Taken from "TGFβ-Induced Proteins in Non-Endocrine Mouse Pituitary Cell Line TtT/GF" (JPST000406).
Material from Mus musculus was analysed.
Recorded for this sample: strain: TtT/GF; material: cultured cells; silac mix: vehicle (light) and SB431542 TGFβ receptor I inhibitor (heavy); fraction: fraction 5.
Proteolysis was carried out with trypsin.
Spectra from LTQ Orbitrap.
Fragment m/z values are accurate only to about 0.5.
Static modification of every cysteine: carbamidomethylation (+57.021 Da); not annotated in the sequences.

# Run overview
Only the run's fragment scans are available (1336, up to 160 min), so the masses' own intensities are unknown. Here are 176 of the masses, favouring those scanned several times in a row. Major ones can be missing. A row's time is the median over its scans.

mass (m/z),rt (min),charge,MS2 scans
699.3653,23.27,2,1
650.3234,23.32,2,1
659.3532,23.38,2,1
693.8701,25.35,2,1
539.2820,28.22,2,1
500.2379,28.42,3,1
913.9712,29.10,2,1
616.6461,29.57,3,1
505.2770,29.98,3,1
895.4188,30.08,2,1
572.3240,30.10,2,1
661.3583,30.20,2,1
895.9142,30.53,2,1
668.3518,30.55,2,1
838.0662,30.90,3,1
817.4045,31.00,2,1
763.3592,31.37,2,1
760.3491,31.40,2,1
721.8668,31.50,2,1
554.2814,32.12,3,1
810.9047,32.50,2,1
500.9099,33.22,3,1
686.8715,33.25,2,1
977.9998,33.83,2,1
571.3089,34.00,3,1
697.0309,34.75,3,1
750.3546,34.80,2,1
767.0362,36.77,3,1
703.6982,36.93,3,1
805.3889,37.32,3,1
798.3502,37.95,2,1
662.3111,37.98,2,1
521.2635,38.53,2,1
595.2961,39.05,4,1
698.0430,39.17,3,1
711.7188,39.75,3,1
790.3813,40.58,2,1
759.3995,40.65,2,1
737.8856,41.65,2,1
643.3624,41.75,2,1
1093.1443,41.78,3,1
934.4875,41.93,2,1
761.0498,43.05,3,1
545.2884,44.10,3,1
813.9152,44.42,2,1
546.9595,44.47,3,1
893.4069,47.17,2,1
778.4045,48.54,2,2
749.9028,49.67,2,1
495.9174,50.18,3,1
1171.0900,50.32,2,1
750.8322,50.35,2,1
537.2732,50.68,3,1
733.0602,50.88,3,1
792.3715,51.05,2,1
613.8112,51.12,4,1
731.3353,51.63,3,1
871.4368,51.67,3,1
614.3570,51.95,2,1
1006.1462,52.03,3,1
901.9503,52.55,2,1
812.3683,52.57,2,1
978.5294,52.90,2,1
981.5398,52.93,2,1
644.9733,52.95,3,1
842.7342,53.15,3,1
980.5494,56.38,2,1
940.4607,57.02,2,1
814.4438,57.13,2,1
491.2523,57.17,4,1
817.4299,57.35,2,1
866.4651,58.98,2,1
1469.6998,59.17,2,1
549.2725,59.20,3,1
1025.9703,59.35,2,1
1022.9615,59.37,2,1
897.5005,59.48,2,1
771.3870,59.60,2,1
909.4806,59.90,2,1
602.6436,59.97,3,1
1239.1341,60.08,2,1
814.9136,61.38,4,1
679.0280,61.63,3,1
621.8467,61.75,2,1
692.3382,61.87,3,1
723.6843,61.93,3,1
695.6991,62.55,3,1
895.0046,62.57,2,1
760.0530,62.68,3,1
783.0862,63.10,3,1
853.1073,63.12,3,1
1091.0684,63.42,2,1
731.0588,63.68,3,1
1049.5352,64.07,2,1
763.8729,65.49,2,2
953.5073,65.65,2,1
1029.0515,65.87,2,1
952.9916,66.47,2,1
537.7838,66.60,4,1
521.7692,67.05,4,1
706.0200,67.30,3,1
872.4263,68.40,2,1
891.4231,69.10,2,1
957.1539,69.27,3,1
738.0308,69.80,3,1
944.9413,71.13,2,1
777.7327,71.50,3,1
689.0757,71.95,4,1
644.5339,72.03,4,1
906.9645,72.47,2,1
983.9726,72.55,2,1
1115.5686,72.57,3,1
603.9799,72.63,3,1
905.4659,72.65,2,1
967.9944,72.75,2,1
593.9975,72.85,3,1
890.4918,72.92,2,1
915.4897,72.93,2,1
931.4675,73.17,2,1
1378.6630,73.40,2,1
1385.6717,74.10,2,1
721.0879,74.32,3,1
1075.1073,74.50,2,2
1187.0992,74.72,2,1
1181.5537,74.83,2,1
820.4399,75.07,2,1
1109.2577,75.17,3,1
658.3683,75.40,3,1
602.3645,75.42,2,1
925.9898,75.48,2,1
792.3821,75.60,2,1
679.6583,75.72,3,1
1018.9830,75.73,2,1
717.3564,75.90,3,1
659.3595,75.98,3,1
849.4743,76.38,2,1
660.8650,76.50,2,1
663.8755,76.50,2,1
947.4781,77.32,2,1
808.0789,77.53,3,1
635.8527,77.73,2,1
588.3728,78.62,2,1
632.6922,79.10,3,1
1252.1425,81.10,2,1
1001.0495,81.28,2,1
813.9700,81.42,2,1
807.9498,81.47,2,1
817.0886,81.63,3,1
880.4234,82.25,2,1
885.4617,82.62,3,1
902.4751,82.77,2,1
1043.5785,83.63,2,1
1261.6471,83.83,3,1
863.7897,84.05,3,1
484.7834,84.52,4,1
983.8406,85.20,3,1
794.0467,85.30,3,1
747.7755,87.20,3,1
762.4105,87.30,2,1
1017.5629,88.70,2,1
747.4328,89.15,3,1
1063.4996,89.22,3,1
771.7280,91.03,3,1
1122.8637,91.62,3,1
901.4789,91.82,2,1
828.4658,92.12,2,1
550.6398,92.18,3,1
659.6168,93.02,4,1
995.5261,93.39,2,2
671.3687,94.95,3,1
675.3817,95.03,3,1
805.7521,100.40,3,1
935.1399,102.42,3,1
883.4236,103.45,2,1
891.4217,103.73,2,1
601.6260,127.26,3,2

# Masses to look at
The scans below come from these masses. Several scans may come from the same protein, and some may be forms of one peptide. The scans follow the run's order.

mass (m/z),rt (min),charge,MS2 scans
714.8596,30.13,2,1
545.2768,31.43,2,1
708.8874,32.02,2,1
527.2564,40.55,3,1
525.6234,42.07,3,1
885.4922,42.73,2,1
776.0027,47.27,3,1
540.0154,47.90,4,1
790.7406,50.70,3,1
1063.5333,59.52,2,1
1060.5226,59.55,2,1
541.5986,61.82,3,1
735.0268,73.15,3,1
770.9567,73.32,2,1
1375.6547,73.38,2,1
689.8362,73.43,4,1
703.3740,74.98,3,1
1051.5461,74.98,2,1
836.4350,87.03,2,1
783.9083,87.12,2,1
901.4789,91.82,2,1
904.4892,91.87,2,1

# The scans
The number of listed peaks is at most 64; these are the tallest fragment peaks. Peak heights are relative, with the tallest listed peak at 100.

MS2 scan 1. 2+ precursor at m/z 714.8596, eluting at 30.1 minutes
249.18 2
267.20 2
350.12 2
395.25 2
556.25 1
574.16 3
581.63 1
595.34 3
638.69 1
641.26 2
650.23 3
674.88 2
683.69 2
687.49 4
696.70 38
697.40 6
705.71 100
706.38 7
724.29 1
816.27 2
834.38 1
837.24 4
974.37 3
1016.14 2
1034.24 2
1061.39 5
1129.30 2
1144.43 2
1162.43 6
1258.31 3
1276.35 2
Peaks accounted for: 395.25 y3 +LEK[Label:13C(6)] | 595.34 y5 +AE | 837.24 y7 +LE | 974.37 y8 +H | 1061.39 y9 +S | 1162.43 y10 +T | 650.23 y11++ +H | 1034.24 b9 | 1276.35 b11 +LE | 1144.43 y10-H2O | 641.26 y11-H2O++ | 350.12 b3-H2O | 574.16 b5-H2O | 816.27 b7-H2O | 1016.14 b9-H2O | 1258.31 b11-H2O | 705.71 precursor-H2O++
First choice: EHTSHLEAELEK[Label:13C(6)]
Confidence: almost certain
Also possible: nothing close

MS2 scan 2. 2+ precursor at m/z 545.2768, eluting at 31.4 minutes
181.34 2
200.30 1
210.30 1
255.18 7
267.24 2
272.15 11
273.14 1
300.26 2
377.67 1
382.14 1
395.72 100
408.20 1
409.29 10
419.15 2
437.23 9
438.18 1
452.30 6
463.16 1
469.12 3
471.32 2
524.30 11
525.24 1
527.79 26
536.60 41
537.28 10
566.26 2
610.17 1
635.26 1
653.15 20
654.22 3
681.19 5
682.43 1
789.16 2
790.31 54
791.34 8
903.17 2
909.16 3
Peaks accounted for: 181.34 y1 +R[Label:13C(6)] | 524.30 y4 +DVE | 653.15 y5 +E | 790.31 y6 +H | 395.72 y6++ | 452.30 y7++ +I | 300.26 b2 +WI | 437.23 b3 +H | 681.19 b5 +ED | 909.16 b7 +VE | 419.15 b3-H2O | 272.15 a2 | 409.29 y3 or a3 | 536.60 precursor-H2O++ | 438.18 b3 13C | 525.24 y4 13C | 654.22 y5 13C | 791.34 y6 13C
First choice: WIHEDVER[Label:13C(6)]
Confidence: almost certain
Also possible: nothing close

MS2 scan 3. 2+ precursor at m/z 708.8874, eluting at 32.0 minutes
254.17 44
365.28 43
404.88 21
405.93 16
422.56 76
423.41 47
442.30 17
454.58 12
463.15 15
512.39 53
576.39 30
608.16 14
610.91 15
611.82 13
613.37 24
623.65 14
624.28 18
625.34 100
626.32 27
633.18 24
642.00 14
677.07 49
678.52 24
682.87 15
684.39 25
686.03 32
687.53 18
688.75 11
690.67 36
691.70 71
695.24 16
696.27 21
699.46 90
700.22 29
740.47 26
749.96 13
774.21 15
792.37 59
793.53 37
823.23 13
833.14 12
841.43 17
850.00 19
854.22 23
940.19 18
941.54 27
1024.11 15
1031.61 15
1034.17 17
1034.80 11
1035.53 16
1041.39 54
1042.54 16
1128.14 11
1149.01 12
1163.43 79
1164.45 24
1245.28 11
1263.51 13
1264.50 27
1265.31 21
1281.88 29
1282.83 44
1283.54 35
Peaks accounted for: 254.17 y2 +TK[Label:13C(6)] | 512.39 y4 +EE | 625.34 y5 +L | 740.47 y6 +D | 841.43 y7 +T | 1041.39 y9 +TV | 613.37 y11++ +PS | 1282.83 y12 +G | 642.00 y12++ | 576.39 b6 | 792.37 b8 +TD | 1163.43 b11 +LEE | 1264.50 b12 +T | 699.46 precursor-H2O++ | 626.32 y5 13C | 793.53 b8 13C | 1042.54 y9 13C | 1164.45 b11 13C | 1265.31 b12 13C
First choice: K[Label:13C(6)]GPSTVTDLEETK[Label:13C(6)]
Confidence: almost certain
Also possible: nothing close

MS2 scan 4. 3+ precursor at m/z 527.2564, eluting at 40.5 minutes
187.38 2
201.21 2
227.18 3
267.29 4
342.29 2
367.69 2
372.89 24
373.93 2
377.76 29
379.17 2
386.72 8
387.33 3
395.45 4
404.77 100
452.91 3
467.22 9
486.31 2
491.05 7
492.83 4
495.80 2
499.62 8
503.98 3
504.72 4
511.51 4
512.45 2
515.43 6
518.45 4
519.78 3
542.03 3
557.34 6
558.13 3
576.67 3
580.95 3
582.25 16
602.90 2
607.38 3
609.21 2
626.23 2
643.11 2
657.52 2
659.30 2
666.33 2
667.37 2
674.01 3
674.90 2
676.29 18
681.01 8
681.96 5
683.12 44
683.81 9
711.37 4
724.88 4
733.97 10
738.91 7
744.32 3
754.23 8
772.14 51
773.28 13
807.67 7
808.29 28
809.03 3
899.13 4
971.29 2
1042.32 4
Peaks accounted for: 267.29 y2 +NK[Label:13C(6)] | 467.22 y4 +AE | 582.25 y5 +D | 711.37 y6 +E | 808.29 y7 +P | 404.77 y7++ | 971.29 y8 +Y | 1042.32 y9 +A | 683.12 y11++ +WH | 733.97 y12++ +T | 609.21 b5 | 772.14 b6 +Y | 386.72 b6++ | 499.62 b8++ +PE | 557.34 b9++ +D | 379.17 y3-NH3 | 754.23 b6-H2O | 377.76 b6-H2O++ | 773.28 b6 13C
First choice: LTWHAYPEDAENK[Label:13C(6)]
Confidence: almost certain
Also possible: nothing close

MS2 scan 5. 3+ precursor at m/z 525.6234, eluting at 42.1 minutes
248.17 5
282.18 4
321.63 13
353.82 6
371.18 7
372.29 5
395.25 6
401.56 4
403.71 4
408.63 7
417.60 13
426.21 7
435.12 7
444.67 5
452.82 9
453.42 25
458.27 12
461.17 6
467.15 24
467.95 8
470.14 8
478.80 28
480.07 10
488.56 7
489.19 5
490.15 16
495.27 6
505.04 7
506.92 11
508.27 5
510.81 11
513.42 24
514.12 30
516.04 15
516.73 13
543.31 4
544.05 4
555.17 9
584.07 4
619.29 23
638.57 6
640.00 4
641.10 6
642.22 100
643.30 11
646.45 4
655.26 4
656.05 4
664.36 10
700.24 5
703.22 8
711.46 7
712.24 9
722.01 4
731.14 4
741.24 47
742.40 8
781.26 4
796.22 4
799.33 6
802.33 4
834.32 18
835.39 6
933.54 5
Peaks accounted for: 282.18 y2 +EK[Label:13C(6)] | 395.25 y3 +L | 555.17 y4 +C | 642.22 y5 +S | 321.63 y5++ | 741.24 y6 +V | 371.18 y6++ | 435.12 y7++ +Q | 478.80 y8++ +S | 543.31 y9++ +E | 664.36 y11++ +EL | 248.17 b2 +LK[Label:13C(6)] | 490.15 b4 +EL | 619.29 b5 +E | 834.32 b7 +SQ | 417.60 b7++ | 933.54 b8 +V | 467.15 b8++ | 510.81 b9++ +S | 712.24 b12++ +CLE | 458.27 b8-H2O++ | 703.22 b12-NH3++ or b12-H2O++ | 643.30 y5 13C | 742.40 y6 13C | 835.39 b7 13C
First choice: LK[Label:13C(6)]ELESQVSCLEK[Label:13C(6)]
Confidence: almost certain
Also possible: nothing close

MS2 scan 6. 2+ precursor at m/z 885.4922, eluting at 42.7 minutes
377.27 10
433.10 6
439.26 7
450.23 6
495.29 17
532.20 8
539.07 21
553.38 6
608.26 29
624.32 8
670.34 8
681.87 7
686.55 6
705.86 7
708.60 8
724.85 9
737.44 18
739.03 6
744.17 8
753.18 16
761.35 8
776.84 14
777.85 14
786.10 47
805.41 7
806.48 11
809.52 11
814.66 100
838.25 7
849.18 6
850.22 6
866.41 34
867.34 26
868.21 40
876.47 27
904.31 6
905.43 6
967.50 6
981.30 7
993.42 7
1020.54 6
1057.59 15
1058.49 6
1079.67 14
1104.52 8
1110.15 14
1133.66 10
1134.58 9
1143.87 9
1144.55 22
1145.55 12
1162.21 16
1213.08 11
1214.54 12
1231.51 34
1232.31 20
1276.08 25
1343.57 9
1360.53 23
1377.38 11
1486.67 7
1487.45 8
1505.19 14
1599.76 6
Peaks accounted for: 495.29 y4 | 737.44 y6 +EI | 866.41 y7 +E | 1057.59 y9 +GK[Label:13C(6)] | 1144.55 y10 +S | 1231.51 y11 +S | 1360.53 y12 +E | 786.10 y14++ +PL | 814.66 y15++ +G | 850.22 y16++ +A | 539.07 b6 | 904.31 b10 | 809.52 b16++ | 377.27 y3-NH3 | 1214.54 y11-NH3 | 1343.57 y12-NH3 | 805.41 y15-H2O++ | 1486.67 b15-H2O | 1599.76 b16-H2O | 608.26 y5 or b7-H2O | 876.47 precursor-H2O++ | 1058.49 y9 13C | 1232.31 y11 13C
First choice: AAGPLESSGK[Label:13C(6)]EEITQLK[Label:13C(6)]
Confidence: almost certain
Also possible: nothing close

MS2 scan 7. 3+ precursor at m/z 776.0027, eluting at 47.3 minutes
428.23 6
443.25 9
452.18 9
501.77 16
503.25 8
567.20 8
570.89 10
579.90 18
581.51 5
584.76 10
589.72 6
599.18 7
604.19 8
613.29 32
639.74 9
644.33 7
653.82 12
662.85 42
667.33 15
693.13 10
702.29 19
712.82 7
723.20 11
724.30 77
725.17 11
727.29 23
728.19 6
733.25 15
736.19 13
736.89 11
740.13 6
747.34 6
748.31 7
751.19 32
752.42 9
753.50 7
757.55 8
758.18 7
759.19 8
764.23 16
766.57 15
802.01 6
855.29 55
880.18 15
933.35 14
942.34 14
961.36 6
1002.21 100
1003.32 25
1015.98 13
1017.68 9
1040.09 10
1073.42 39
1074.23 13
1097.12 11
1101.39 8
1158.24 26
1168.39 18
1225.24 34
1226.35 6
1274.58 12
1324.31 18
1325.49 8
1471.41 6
Peaks accounted for: 443.25 y3 +FDR[Label:13C(6)] | 667.33 y5 +SH | 724.30 y6 +G | 855.29 y7 +M | 428.23 y7++ | 1002.21 y8 +F | 501.77 y8++ | 1101.39 y9 +V | 1158.24 y10 +G | 1017.68 y18++ | 452.18 b3 +R[Label:13C(6)]EC | 751.19 b6 +PSD | 880.18 b7 +E | 1040.09 b8 +C | 1097.12 b9 +G | 1168.39 b10 +A | 584.76 b10++ | 1225.24 b11 +G | 613.29 b11++ | 1324.31 b12 +V | 662.85 b12++ | 1471.41 b13 +F | 736.19 b13++ | 802.01 b14++ +M | 942.34 b17++ +GSH | 1015.98 b18++ +F | 1073.42 b19++ +D | 733.25 b6-H2O | 604.19 b11-H2O++ | 653.82 b12-H2O++ | 727.29 b13-H2O++ | 933.35 b17-H2O++ | 579.90 y10++ or y4 | 725.17 y6 13C | 1003.32 y8 13C | 1226.35 b11 13C | 1325.49 b12 13C
First choice: R[Label:13C(6)]ECPSDECGAGVFMGSHFDR[Label:13C(6)]
Confidence: almost certain
Also possible: nothing close

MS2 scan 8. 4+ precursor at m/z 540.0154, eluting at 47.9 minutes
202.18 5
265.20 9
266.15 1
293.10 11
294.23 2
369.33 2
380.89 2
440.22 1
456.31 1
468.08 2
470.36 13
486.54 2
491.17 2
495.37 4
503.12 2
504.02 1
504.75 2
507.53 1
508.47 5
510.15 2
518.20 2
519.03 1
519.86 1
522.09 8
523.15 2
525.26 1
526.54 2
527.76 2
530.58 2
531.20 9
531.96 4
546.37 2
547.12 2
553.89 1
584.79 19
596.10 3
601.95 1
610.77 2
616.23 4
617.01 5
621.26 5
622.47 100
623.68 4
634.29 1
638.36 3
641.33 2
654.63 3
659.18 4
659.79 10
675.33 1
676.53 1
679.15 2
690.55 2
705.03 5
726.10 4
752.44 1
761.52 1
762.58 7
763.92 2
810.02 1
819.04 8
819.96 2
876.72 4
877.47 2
Peaks accounted for: 380.89 y6++ | 654.63 y11++ | 705.03 y12++ +T | 470.36 y12+++ | 762.58 y13++ +D | 819.04 y14++ +L | 584.79 y15+++ +D | 622.47 y16+++ +I | 293.10 b2 +YE | 265.20 a2
First choice: YEIDLDTSDHAHLEHISR[Label:13C(6)]
Confidence: almost certain
Also possible: nothing close

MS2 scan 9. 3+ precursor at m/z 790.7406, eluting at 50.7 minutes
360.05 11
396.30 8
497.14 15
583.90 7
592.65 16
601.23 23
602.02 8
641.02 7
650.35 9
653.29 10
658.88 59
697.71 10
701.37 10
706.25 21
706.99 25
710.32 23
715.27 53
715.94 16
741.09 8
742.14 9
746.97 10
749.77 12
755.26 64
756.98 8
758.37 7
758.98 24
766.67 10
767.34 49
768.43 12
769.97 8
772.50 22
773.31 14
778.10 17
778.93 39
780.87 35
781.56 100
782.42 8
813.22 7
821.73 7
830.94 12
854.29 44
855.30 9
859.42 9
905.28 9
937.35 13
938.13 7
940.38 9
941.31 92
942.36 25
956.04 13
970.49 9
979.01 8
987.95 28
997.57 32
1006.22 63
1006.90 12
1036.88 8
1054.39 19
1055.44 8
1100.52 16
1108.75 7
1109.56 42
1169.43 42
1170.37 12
Peaks accounted for: 396.30 y3 +GWK[Label:13C(6)] | 497.14 y4 +T | 653.29 y6 +GV | 710.32 y7 +G | 767.34 y8 +G | 854.29 y9 +S | 941.31 y10 +S | 1054.39 y11 +I | 1169.43 y12 +D | 905.28 y18++ | 1036.88 y20++ +K[Label:13C(6)]E | 772.50 b7 | 601.23 b11++ | 658.88 b12++ +D | 715.27 b13++ +I | 758.98 b14++ +S | 830.94 b16++ +SG | 937.35 b19++ +GGV | 987.95 b20++ +T | 1109.56 b22++ +GW | 755.26 b7-NH3 | 821.73 b16-H2O++ | 979.01 b20-H2O++ | 1100.52 b22-H2O++ | 859.42 b8 or b17++ | 768.43 y8 13C | 773.31 b7 13C | 855.30 y9 13C | 942.36 y10 13C | 1055.44 y11 13C | 1170.37 y12 13C
First choice: TPVK[Label:13C(6)]EPNSENVDISSGGGVTGWK[Label:13C(6)]
Confidence: almost certain
Also possible: nothing close

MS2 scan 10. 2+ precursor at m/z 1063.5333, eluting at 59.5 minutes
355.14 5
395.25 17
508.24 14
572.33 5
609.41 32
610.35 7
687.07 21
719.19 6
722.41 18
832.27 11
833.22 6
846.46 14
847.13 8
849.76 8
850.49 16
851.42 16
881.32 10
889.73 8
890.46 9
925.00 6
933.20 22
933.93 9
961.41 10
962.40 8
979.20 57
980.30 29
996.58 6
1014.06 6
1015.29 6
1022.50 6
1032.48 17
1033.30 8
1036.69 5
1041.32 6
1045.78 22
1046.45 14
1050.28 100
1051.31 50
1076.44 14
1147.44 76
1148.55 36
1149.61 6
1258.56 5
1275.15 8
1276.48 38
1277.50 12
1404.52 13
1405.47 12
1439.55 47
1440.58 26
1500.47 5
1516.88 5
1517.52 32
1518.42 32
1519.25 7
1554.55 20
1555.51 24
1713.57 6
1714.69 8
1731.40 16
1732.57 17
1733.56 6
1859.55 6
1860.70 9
Peaks accounted for: 395.25 y4 | 508.24 y5 +L | 609.41 y6 +T | 722.41 y7 +I | 1076.44 y10 +PQE | 1147.44 y11 +A | 1276.48 y12 +E | 1439.55 y13 +Y | 1554.55 y14 +D | 846.46 y15++ +H | 889.73 y16++ +S | 933.20 y17++ +S | 572.33 b5 | 687.07 b6 +D | 850.49 b7 +Y | 1050.28 b9 +EA | 1275.15 b11 +PQ | 1404.52 b12 +E | 1517.52 b13 +I | 1731.40 b15 +TL | 1859.55 b17 +GA | 1258.56 y12-H2O | 832.27 b7-H2O | 1500.47 b13-NH3 | 1713.57 b15-H2O | 1714.69 b15-NH3 | 961.41 y9-H2O or b8-H2O | 979.20 b8 or y9 | 610.35 y6 13C | 1051.31 b9 13C | 1148.55 y11 13C | 1277.50 y12 13C | 1405.47 b12 13C | 1440.58 y13 13C | 1518.42 b13 13C | 1732.57 b15 13C | 1860.70 b17 13C
First choice: LFSSHDYEAPQEITLGANK[Label:13C(6)]
Confidence: almost certain
Also possible: nothing close

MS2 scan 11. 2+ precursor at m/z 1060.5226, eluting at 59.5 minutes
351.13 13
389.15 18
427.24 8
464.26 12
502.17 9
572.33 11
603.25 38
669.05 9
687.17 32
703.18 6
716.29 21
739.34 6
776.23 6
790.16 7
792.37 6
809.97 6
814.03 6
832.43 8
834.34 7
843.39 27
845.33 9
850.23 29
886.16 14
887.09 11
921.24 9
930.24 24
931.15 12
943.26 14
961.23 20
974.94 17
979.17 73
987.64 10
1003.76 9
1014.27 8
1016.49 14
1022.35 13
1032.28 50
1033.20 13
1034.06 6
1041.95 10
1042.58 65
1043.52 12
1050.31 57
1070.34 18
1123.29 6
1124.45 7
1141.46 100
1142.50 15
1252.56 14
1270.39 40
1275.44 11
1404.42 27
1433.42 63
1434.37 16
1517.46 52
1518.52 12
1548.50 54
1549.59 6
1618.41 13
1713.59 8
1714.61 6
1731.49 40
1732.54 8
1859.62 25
Relative to scan 10, the neutral mass is about 6.02 Da lighter. Shared peaks include scan 10's b6, b7, b9, b11, b12, b13 and b15. Shifted by that mass: that scan's y4 to 389.15, y5 to 502.17, y6 to 603.25, y7 to 716.29, y10 to 1070.34.
Peaks accounted for: 389.15 y4 | 502.17 y5 +L | 603.25 y6 +T | 716.29 y7 +I | 845.33 y8 +E | 1070.34 y10 +PQ | 1141.46 y11 +A | 1270.39 y12 +E | 1433.42 y13 +Y | 1548.50 y14 +D | 843.39 y15++ +H | 1003.76 y18++ +FSS | 687.17 b6 | 850.23 b7 +Y | 979.17 b8 +E | 1050.31 b9 +A | 1275.44 b11 +PQ | 1404.42 b12 +E | 1517.46 b13 +I | 1618.41 b14 +T | 809.97 b14++ | 1731.49 b15 +L | 1123.29 y11-H2O | 1124.45 y11-NH3 | 1252.56 y12-H2O | 834.34 y15-H2O++ | 669.05 b6-H2O | 961.23 b8-H2O | 1032.28 b9-H2O | 1713.59 b15-H2O | 921.24 y17-H2O++ or b17-H2O++ | 930.24 y17++ or b17++ | 1859.62 y17 or b17 | 1033.20 b9-H2O 13C | 1142.50 y11 13C | 1434.37 y13 13C | 1518.52 b13 13C | 1549.59 y14 13C | 1732.54 b15 13C
First choice: LFSSHDYEAPQEITLGANK
Confidence: almost certain
Also possible: nothing close

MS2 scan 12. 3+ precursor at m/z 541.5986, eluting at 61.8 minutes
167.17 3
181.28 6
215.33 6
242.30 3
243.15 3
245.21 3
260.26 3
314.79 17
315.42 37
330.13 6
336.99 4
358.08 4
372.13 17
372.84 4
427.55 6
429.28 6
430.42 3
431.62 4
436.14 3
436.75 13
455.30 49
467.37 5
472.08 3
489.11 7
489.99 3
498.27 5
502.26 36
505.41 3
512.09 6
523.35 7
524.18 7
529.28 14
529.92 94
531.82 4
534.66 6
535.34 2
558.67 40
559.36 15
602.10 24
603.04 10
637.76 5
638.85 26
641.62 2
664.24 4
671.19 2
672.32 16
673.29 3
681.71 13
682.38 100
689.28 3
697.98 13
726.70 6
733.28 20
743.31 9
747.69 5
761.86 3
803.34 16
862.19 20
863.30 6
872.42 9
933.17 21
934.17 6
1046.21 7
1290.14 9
Peaks accounted for: 315.42 y2 +K[Label:13C(6)]R[Label:13C(6)] | 559.36 y4 +ED | 672.32 y5 +L | 743.31 y6 +A | 372.13 y6++ | 872.42 y7 +E | 436.75 y7++ | 502.26 y8++ +M | 558.67 y9++ +L | 638.85 y10++ +C | 682.38 y11++ +S | 455.30 y11+++ | 330.13 b3-NH3 | 489.11 b4-H2O | 602.10 b5-H2O | 733.28 b6-H2O | 862.19 b7-H2O | 431.62 b7-H2O++ | 933.17 b8-H2O | 603.04 b5-H2O 13C | 673.29 y5 13C | 863.30 b7-H2O 13C | 934.17 b8-H2O 13C
First choice: QMSCLMEALEDK[Label:13C(6)]R[Label:13C(6)]
Confidence: almost certain
Also possible: nothing close

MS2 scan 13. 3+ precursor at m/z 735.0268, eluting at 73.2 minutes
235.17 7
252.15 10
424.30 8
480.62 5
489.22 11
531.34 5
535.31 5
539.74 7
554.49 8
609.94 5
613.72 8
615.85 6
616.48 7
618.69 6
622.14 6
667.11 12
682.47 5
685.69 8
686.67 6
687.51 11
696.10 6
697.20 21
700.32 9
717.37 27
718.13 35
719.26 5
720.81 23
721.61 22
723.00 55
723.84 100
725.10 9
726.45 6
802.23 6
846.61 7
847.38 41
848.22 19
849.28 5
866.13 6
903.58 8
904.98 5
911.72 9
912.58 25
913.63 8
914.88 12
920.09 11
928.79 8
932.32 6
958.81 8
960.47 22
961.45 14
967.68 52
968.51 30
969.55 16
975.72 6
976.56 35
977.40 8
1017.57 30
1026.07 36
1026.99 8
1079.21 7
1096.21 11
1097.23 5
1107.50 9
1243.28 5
Peaks accounted for: 616.48 y5 | 687.51 y6 +A | 847.38 y7 +C | 424.30 y7++ | 960.47 y8 +L | 1107.50 y9 +F | 554.49 y9++ | 618.69 y10++ +E | 912.58 y15++ | 976.56 y16++ +Q | 697.20 y17+++ +H | 252.15 b2 +NH | 1096.21 b9 | 920.09 b15++ | 1026.07 b17++ +VL | 609.94 y10-H2O++ | 903.58 y15-H2O++ | 235.17 b2-NH3 | 539.74 b9-H2O++ | 967.68 y16-H2O++ or b8 | 848.22 y7 13C | 961.45 y8 13C | 1097.23 b9 13C
First choice: NHQEEDLTEFLCANHVLK[Label:13C(6)]
Confidence: almost certain
Also possible: nothing close

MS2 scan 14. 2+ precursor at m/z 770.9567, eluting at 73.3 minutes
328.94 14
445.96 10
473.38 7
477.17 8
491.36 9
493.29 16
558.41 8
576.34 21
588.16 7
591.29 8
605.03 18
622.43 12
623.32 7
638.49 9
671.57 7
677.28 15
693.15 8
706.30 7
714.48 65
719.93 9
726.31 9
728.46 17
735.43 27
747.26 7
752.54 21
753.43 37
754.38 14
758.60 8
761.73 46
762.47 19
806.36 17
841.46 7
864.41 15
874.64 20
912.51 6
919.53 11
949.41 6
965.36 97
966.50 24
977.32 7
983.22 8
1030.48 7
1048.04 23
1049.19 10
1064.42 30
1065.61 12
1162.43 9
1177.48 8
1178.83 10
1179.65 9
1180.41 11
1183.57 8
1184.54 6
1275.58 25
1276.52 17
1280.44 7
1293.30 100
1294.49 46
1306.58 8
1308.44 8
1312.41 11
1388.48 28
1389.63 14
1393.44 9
Peaks accounted for: 493.29 y4 | 622.43 y5 +E | 735.43 y6 +L | 864.41 y7 +E | 965.36 y8 +T | 1064.42 y9 +V | 1293.30 y11 +ND | 714.48 y12++ +K[Label:13C(6)] | 477.17 b4 | 576.34 b5 +V | 677.28 b6 +T | 806.36 b7 +E | 919.53 b8 +L | 1162.43 b10 +EN | 1275.58 b11 +L | 1388.48 b12 +I | 558.41 b5-H2O | 1030.48 b9-H2O | 638.49 b11++ or y11-H2O++ | 761.73 precursor-H2O++ | 966.50 y8 13C | 1065.61 y9 13C | 1276.52 b11 13C | 1294.49 y11 13C | 1389.63 b12 13C
First choice: IK[Label:13C(6)]NDVTELENLIK[Label:13C(6)]
Confidence: almost certain
Also possible: nothing close

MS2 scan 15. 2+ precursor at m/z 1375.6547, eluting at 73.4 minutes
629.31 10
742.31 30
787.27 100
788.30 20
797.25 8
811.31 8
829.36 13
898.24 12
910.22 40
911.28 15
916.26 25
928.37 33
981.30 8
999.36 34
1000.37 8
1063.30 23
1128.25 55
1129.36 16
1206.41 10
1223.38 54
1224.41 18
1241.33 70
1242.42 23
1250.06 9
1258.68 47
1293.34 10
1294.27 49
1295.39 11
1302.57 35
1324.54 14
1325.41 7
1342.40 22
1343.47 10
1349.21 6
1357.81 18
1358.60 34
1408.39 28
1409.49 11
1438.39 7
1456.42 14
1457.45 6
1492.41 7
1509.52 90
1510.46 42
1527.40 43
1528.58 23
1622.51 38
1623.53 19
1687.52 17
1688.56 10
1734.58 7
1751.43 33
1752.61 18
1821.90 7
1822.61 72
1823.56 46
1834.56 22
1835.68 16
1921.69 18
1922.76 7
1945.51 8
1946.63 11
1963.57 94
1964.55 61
Peaks accounted for: 787.27 y7 | 916.26 y8 +E | 1063.30 y9 +F | 1223.38 y10 +C | 1294.27 y11 +A | 1408.39 y12 +N | 1509.52 y13 +T | 1622.51 y14 +I | 1751.43 y15 +E | 1822.61 y16 +A | 1921.69 y17 +V | 1258.68 y22++ | 742.31 b6 | 829.36 b7 +S | 928.37 b8 +V | 999.36 b9 +A | 1128.25 b10 +E | 1241.33 b11 +I | 1342.40 b12 +T | 1456.42 b13 +N | 1527.40 b14 +A | 1687.52 b15 +C | 1834.56 b16 +F | 1963.57 b17 +E | 1302.57 b23++ | 898.24 y8-H2O | 1206.41 y10-NH3 | 1492.41 y13-NH3 | 1734.58 y15-NH3 | 811.31 b7-H2O | 910.22 b8-H2O | 981.30 b9-H2O | 1324.54 b12-H2O | 1438.39 b13-H2O | 1945.51 b17-H2O | 1946.63 b17-NH3 | 788.30 y7 13C | 1000.37 b9 13C | 1129.36 b10 13C | 1242.42 b11 13C | 1295.39 y11 13C | 1343.47 b12 13C | 1409.49 y12 13C | 1457.45 b13 13C | 1510.46 y13 13C | 1528.58 b14 13C | 1623.53 y14 13C | 1688.56 b15 13C | 1752.61 y15 13C | 1823.56 y16 13C | 1835.68 b16 13C | 1922.76 y17 13C | 1964.55 b17 13C
First choice: AYHEQLSVAEITNACFEPANQMVK
Confidence: almost certain
Also possible: nothing close

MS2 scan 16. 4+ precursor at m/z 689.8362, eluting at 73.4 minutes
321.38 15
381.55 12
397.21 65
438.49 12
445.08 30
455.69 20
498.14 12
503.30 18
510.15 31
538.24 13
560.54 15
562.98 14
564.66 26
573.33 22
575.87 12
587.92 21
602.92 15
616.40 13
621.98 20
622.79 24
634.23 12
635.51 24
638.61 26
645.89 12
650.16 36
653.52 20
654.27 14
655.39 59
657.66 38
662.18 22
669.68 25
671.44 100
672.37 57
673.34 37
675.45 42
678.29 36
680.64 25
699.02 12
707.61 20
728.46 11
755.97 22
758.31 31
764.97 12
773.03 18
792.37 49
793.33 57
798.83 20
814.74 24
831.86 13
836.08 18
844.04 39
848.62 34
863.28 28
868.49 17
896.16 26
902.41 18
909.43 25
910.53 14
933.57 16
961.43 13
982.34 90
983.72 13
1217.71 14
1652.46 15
Peaks accounted for: 793.33 y7 | 397.21 y7++ | 758.31 y13++ | 814.74 y14++ +I | 982.34 b17++ | 678.29 y6-H2O | 699.02 y12-H2O++
First choice: AYHEQLSVAEITNACFEPANQMVK[Label:13C(6)]
Confidence: highly likely
Also possible: nothing close

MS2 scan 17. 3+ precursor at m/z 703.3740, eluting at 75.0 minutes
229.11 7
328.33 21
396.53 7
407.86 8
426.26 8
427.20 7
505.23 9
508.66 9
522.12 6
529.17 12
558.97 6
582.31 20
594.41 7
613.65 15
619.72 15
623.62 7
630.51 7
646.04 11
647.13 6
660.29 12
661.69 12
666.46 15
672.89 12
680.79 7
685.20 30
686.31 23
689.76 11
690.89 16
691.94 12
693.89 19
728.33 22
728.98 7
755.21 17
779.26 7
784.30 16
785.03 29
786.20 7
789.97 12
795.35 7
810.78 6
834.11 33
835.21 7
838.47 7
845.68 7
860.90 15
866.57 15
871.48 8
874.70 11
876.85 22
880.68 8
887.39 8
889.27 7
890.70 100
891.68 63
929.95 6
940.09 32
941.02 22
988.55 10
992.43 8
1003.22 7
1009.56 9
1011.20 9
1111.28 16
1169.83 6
Peaks accounted for: 619.72 y5 | 690.89 y6 +A | 860.90 y8 +VA | 785.03 y14++ | 834.11 y15++ +V | 890.70 y16++ +L | 940.09 y17++ +V | 328.33 b3 +NNV
First choice: NNVLVLYSESEVAAESHLK[Label:13C(6)]
Confidence: almost certain
Also possible: nothing close

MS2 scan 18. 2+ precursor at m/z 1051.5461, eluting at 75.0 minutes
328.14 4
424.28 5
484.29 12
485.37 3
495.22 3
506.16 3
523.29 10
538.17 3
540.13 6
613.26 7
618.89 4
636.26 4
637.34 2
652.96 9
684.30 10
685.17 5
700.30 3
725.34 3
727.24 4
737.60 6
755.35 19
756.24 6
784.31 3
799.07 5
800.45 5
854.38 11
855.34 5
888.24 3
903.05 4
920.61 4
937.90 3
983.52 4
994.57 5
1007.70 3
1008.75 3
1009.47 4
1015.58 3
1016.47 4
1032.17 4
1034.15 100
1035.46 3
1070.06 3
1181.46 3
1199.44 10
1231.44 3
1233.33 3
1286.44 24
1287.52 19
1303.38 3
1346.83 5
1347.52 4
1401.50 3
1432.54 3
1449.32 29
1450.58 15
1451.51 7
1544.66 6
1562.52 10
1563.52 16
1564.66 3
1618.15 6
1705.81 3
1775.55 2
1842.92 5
Peaks accounted for: 484.29 y4 | 613.26 y5 +E | 684.30 y6 +A | 755.35 y7 +A | 854.38 y8 +V | 983.52 y9 +E | 1199.44 y11 +ES | 1286.44 y12 +S | 1449.32 y13 +Y | 725.34 y13++ | 1562.52 y14 +L | 994.57 y18++ | 328.14 b3 +NNV | 540.13 b5 +LV | 652.96 b6 +L | 1347.52 b12 | 1705.81 b16 | 1842.92 b17 +H | 1181.46 y11-H2O | 1432.54 y13-NH3 | 1544.66 y14-H2O | 424.28 b4-NH3 | 523.29 b5-NH3 | 636.26 b6-NH3 | 1231.44 b11-NH3 | 1401.50 b13-NH3 | 485.37 y4 13C | 685.17 y6 13C | 756.24 y7 13C | 855.34 y8 13C | 1287.52 y12 13C
First choice: NNVLVLYSESEVAAESHLK
Confidence: almost certain
Also possible: nothing close

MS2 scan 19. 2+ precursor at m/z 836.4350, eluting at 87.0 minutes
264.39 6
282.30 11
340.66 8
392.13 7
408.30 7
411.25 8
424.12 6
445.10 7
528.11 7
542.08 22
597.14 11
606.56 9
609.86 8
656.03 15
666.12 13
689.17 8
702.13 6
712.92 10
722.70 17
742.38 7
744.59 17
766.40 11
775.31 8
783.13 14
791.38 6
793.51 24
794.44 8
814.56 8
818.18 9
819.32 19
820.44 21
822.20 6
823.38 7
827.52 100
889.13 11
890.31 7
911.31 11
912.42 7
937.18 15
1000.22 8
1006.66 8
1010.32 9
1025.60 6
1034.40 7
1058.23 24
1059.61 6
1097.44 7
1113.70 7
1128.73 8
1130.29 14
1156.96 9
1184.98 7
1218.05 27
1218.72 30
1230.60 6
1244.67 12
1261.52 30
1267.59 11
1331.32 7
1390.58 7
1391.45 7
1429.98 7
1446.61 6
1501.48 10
Peaks accounted for: 282.30 y2 +EK[Label:13C(6)] | 411.25 y3 +E | 542.08 y4 +M | 783.13 y6 +QL | 392.13 y6++ | 911.31 y7 +Q | 1058.23 y8 +F | 1218.72 y9 +C | 609.86 y9++ | 1331.32 y10 +L | 666.12 y10++ | 722.70 y11++ +L | 889.13 b7 | 1130.29 b9 +QL | 1261.52 b10 +M | 1390.58 b11 +E | 597.14 b5-NH3 | 1000.22 b8-NH3 | 1501.48 b12-H2O | 827.52 precursor-H2O++ | 890.31 b7 13C | 912.42 y7 13C | 1391.45 b11 13C
First choice: QVLLCFQQLMEEK[Label:13C(6)]
Confidence: almost certain
Also possible: nothing close

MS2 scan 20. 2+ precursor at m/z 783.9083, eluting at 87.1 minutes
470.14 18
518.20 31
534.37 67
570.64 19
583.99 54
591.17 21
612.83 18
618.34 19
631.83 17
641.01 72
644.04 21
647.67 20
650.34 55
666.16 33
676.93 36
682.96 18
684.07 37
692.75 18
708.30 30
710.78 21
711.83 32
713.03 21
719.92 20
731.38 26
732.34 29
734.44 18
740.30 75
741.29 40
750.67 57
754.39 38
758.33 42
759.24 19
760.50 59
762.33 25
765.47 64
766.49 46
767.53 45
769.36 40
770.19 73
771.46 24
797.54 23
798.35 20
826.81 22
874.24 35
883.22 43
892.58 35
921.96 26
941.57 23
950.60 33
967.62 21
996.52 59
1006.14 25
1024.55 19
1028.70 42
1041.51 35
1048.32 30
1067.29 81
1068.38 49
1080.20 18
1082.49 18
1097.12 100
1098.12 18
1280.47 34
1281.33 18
Peaks accounted for: 470.14 y3 +CER[Label:13C(6)] | 583.99 y4 +N | 770.19 y6 +GE | 883.22 y7 +I | 996.52 y8 +L | 684.07 b6
First choice: ASILWLIGENCER[Label:13C(6)]
Confidence: almost certain
Also possible: nothing close

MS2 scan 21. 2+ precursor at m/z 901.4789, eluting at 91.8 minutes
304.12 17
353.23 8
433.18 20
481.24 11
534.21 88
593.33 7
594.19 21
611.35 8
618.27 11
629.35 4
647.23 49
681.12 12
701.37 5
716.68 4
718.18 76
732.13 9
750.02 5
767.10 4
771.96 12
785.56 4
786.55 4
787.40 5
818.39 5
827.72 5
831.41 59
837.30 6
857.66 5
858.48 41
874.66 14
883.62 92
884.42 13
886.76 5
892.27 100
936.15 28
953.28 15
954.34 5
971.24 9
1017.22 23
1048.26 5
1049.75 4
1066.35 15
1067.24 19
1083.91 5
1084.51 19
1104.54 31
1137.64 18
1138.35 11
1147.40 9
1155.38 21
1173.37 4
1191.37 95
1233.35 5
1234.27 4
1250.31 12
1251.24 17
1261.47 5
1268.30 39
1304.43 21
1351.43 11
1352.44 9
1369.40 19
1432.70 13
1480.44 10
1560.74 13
Peaks accounted for: 304.12 y2 +ER | 433.18 y3 +E | 534.21 y4 +T | 647.23 y5 +L | 718.18 y6 +A | 831.41 y7 +L | 1017.22 y8 +W | 1104.54 y9 +S | 1191.37 y10 +S | 1304.43 y11 +L | 1432.70 y12 +Q | 716.68 y12++ | 1560.74 y13 +Q | 837.30 y14++ +L | 611.35 b5 | 971.24 b8 +SSW | 1084.51 b9 +L | 1155.38 b10 +A | 1268.30 b11 +L | 1369.40 b12 +T | 629.35 y5-H2O | 701.37 y6-NH3 | 1173.37 y10-H2O | 771.96 y13-H2O++ | 353.23 b3-NH3 | 481.24 b4-NH3 | 593.33 b5-H2O | 594.19 b5-NH3 | 681.12 b6-NH3 | 767.10 b7-H2O | 953.28 b8-H2O | 1066.35 b9-H2O | 1137.64 b10-H2O | 1138.35 b10-NH3 | 892.27 precursor-H2O++
First choice: QLQQLSSWLALTEER
Confidence: almost certain
Also possible: nothing close

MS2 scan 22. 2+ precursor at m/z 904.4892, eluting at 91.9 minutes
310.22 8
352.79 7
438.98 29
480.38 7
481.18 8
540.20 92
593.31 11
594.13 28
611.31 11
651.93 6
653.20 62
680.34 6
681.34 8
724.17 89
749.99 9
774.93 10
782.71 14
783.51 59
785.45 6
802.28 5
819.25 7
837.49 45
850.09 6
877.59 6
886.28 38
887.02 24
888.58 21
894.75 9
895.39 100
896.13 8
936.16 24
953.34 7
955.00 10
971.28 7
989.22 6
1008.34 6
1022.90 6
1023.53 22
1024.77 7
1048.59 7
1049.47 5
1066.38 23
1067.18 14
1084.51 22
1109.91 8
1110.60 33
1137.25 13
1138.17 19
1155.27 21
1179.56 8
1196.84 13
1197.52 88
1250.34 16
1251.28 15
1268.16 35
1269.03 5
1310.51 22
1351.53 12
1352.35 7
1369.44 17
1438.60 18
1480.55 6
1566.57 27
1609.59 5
Relative to scan 21, the neutral mass is about 6.02 Da heavier. Recurring here: that scan's b5, b8, b9, b10 and b12. Shifted by that mass: scan 21's y2 to 310.22, y3 to 438.98, y4 to 540.20, y5 to 653.20, y6 to 724.17.
Peaks accounted for: 310.22 y2 +ER[Label:13C(6)] | 438.98 y3 +E | 540.20 y4 +T | 653.20 y5 +L | 724.17 y6 +A | 837.49 y7 +L | 1023.53 y8 +W | 1110.60 y9 +S | 1197.52 y10 +S | 1310.51 y11 +L | 1438.60 y12 +Q | 1566.57 y13 +Q | 783.51 y13++ | 611.31 b5 | 785.45 b7 +SS | 971.28 b8 +W | 1084.51 b9 +L | 1155.27 b10 +A | 1369.44 b12 +LT | 819.25 y7-H2O | 1179.56 y10-H2O | 774.93 y13-H2O++ | 481.18 b4-NH3 | 593.31 b5-H2O | 594.13 b5-NH3 | 680.34 b6-H2O | 681.34 b6-NH3 | 953.34 b8-H2O | 1066.38 b9-H2O | 1250.34 b11-H2O | 1351.53 b12-H2O | 1480.55 b13-H2O | 1609.59 b14-H2O | 895.39 precursor-H2O++ | 896.13 precursor-NH3++ | 1067.18 b9-H2O 13C | 1251.28 b11-H2O 13C | 1352.35 b12-H2O 13C
First choice: QLQQLSSWLALTEER[Label:13C(6)]
Confidence: almost certain
Also possible: nothing close

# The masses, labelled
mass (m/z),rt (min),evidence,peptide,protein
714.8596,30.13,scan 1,EHTSHLEAELEK[Label:13C(6)],Rrbp1
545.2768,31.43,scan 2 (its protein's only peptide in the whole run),WIHEDVER[Label:13C(6)],Calu (rests on one peptide)
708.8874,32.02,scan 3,K[Label:13C(6)]GPSTVTDLEETK[Label:13C(6)],Ap2a2
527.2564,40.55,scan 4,LTWHAYPEDAENK[Label:13C(6)],Cbx5
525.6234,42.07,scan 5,LK[Label:13C(6)]ELESQVSCLEK[Label:13C(6)],Rrbp1
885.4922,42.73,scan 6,AAGPLESSGK[Label:13C(6)]EEITQLK[Label:13C(6)],Rrbp1
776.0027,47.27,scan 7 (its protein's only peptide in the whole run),R[Label:13C(6)]ECPSDECGAGVFMGSHFDR[Label:13C(6)],Rps27a (rests on one peptide)
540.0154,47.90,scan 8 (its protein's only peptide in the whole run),YEIDLDTSDHAHLEHISR[Label:13C(6)],Pfkm (rests on one peptide)
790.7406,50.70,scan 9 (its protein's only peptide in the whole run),TPVK[Label:13C(6)]EPNSENVDISSGGGVTGWK[Label:13C(6)],Rab10 (rests on one peptide)
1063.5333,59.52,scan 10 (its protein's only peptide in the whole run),LFSSHDYEAPQEITLGANK[Label:13C(6)],Fkbp10 (rests on one peptide)
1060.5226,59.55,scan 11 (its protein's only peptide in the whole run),LFSSHDYEAPQEITLGANK,Fkbp10 (rests on one peptide)
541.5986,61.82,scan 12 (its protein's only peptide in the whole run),QMSCLMEALEDK[Label:13C(6)]R[Label:13C(6)],Glg1 (rests on one peptide)
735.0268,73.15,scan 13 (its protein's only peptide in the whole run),NHQEEDLTEFLCANHVLK[Label:13C(6)],Cnpy3 (rests on one peptide)
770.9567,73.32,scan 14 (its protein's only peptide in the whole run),IK[Label:13C(6)]NDVTELENLIK[Label:13C(6)],Sfr1 (rests on one peptide)
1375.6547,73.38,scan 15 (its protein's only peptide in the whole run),AYHEQLSVAEITNACFEPANQMVK,Tuba1a (or a close relative) (rests on one peptide)
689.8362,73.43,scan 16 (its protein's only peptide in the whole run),AYHEQLSVAEITNACFEPANQMVK[Label:13C(6)],Tuba1a (or a close relative) (rests on one peptide)
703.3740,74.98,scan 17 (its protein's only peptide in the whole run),NNVLVLYSESEVAAESHLK[Label:13C(6)],Pdia5 (rests on one peptide)
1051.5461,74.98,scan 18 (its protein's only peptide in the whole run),NNVLVLYSESEVAAESHLK,Pdia5 (rests on one peptide)
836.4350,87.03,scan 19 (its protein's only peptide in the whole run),QVLLCFQQLMEEK[Label:13C(6)],Dtymk (rests on one peptide)
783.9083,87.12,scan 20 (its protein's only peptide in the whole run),ASILWLIGENCER[Label:13C(6)],Ap3b1 (rests on one peptide)
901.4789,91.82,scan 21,QLQQLSSWLALTEER,Utrn
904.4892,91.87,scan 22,QLQQLSSWLALTEER[Label:13C(6)],Utrn

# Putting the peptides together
- Scans 1, 5 and 6: 3 peptides of Ribosome-binding protein 1 (Rrbp1, Q99PL5). These scans cover residues 1189-1201, 1395-1406 and 1529-1545 of its 1605 residues.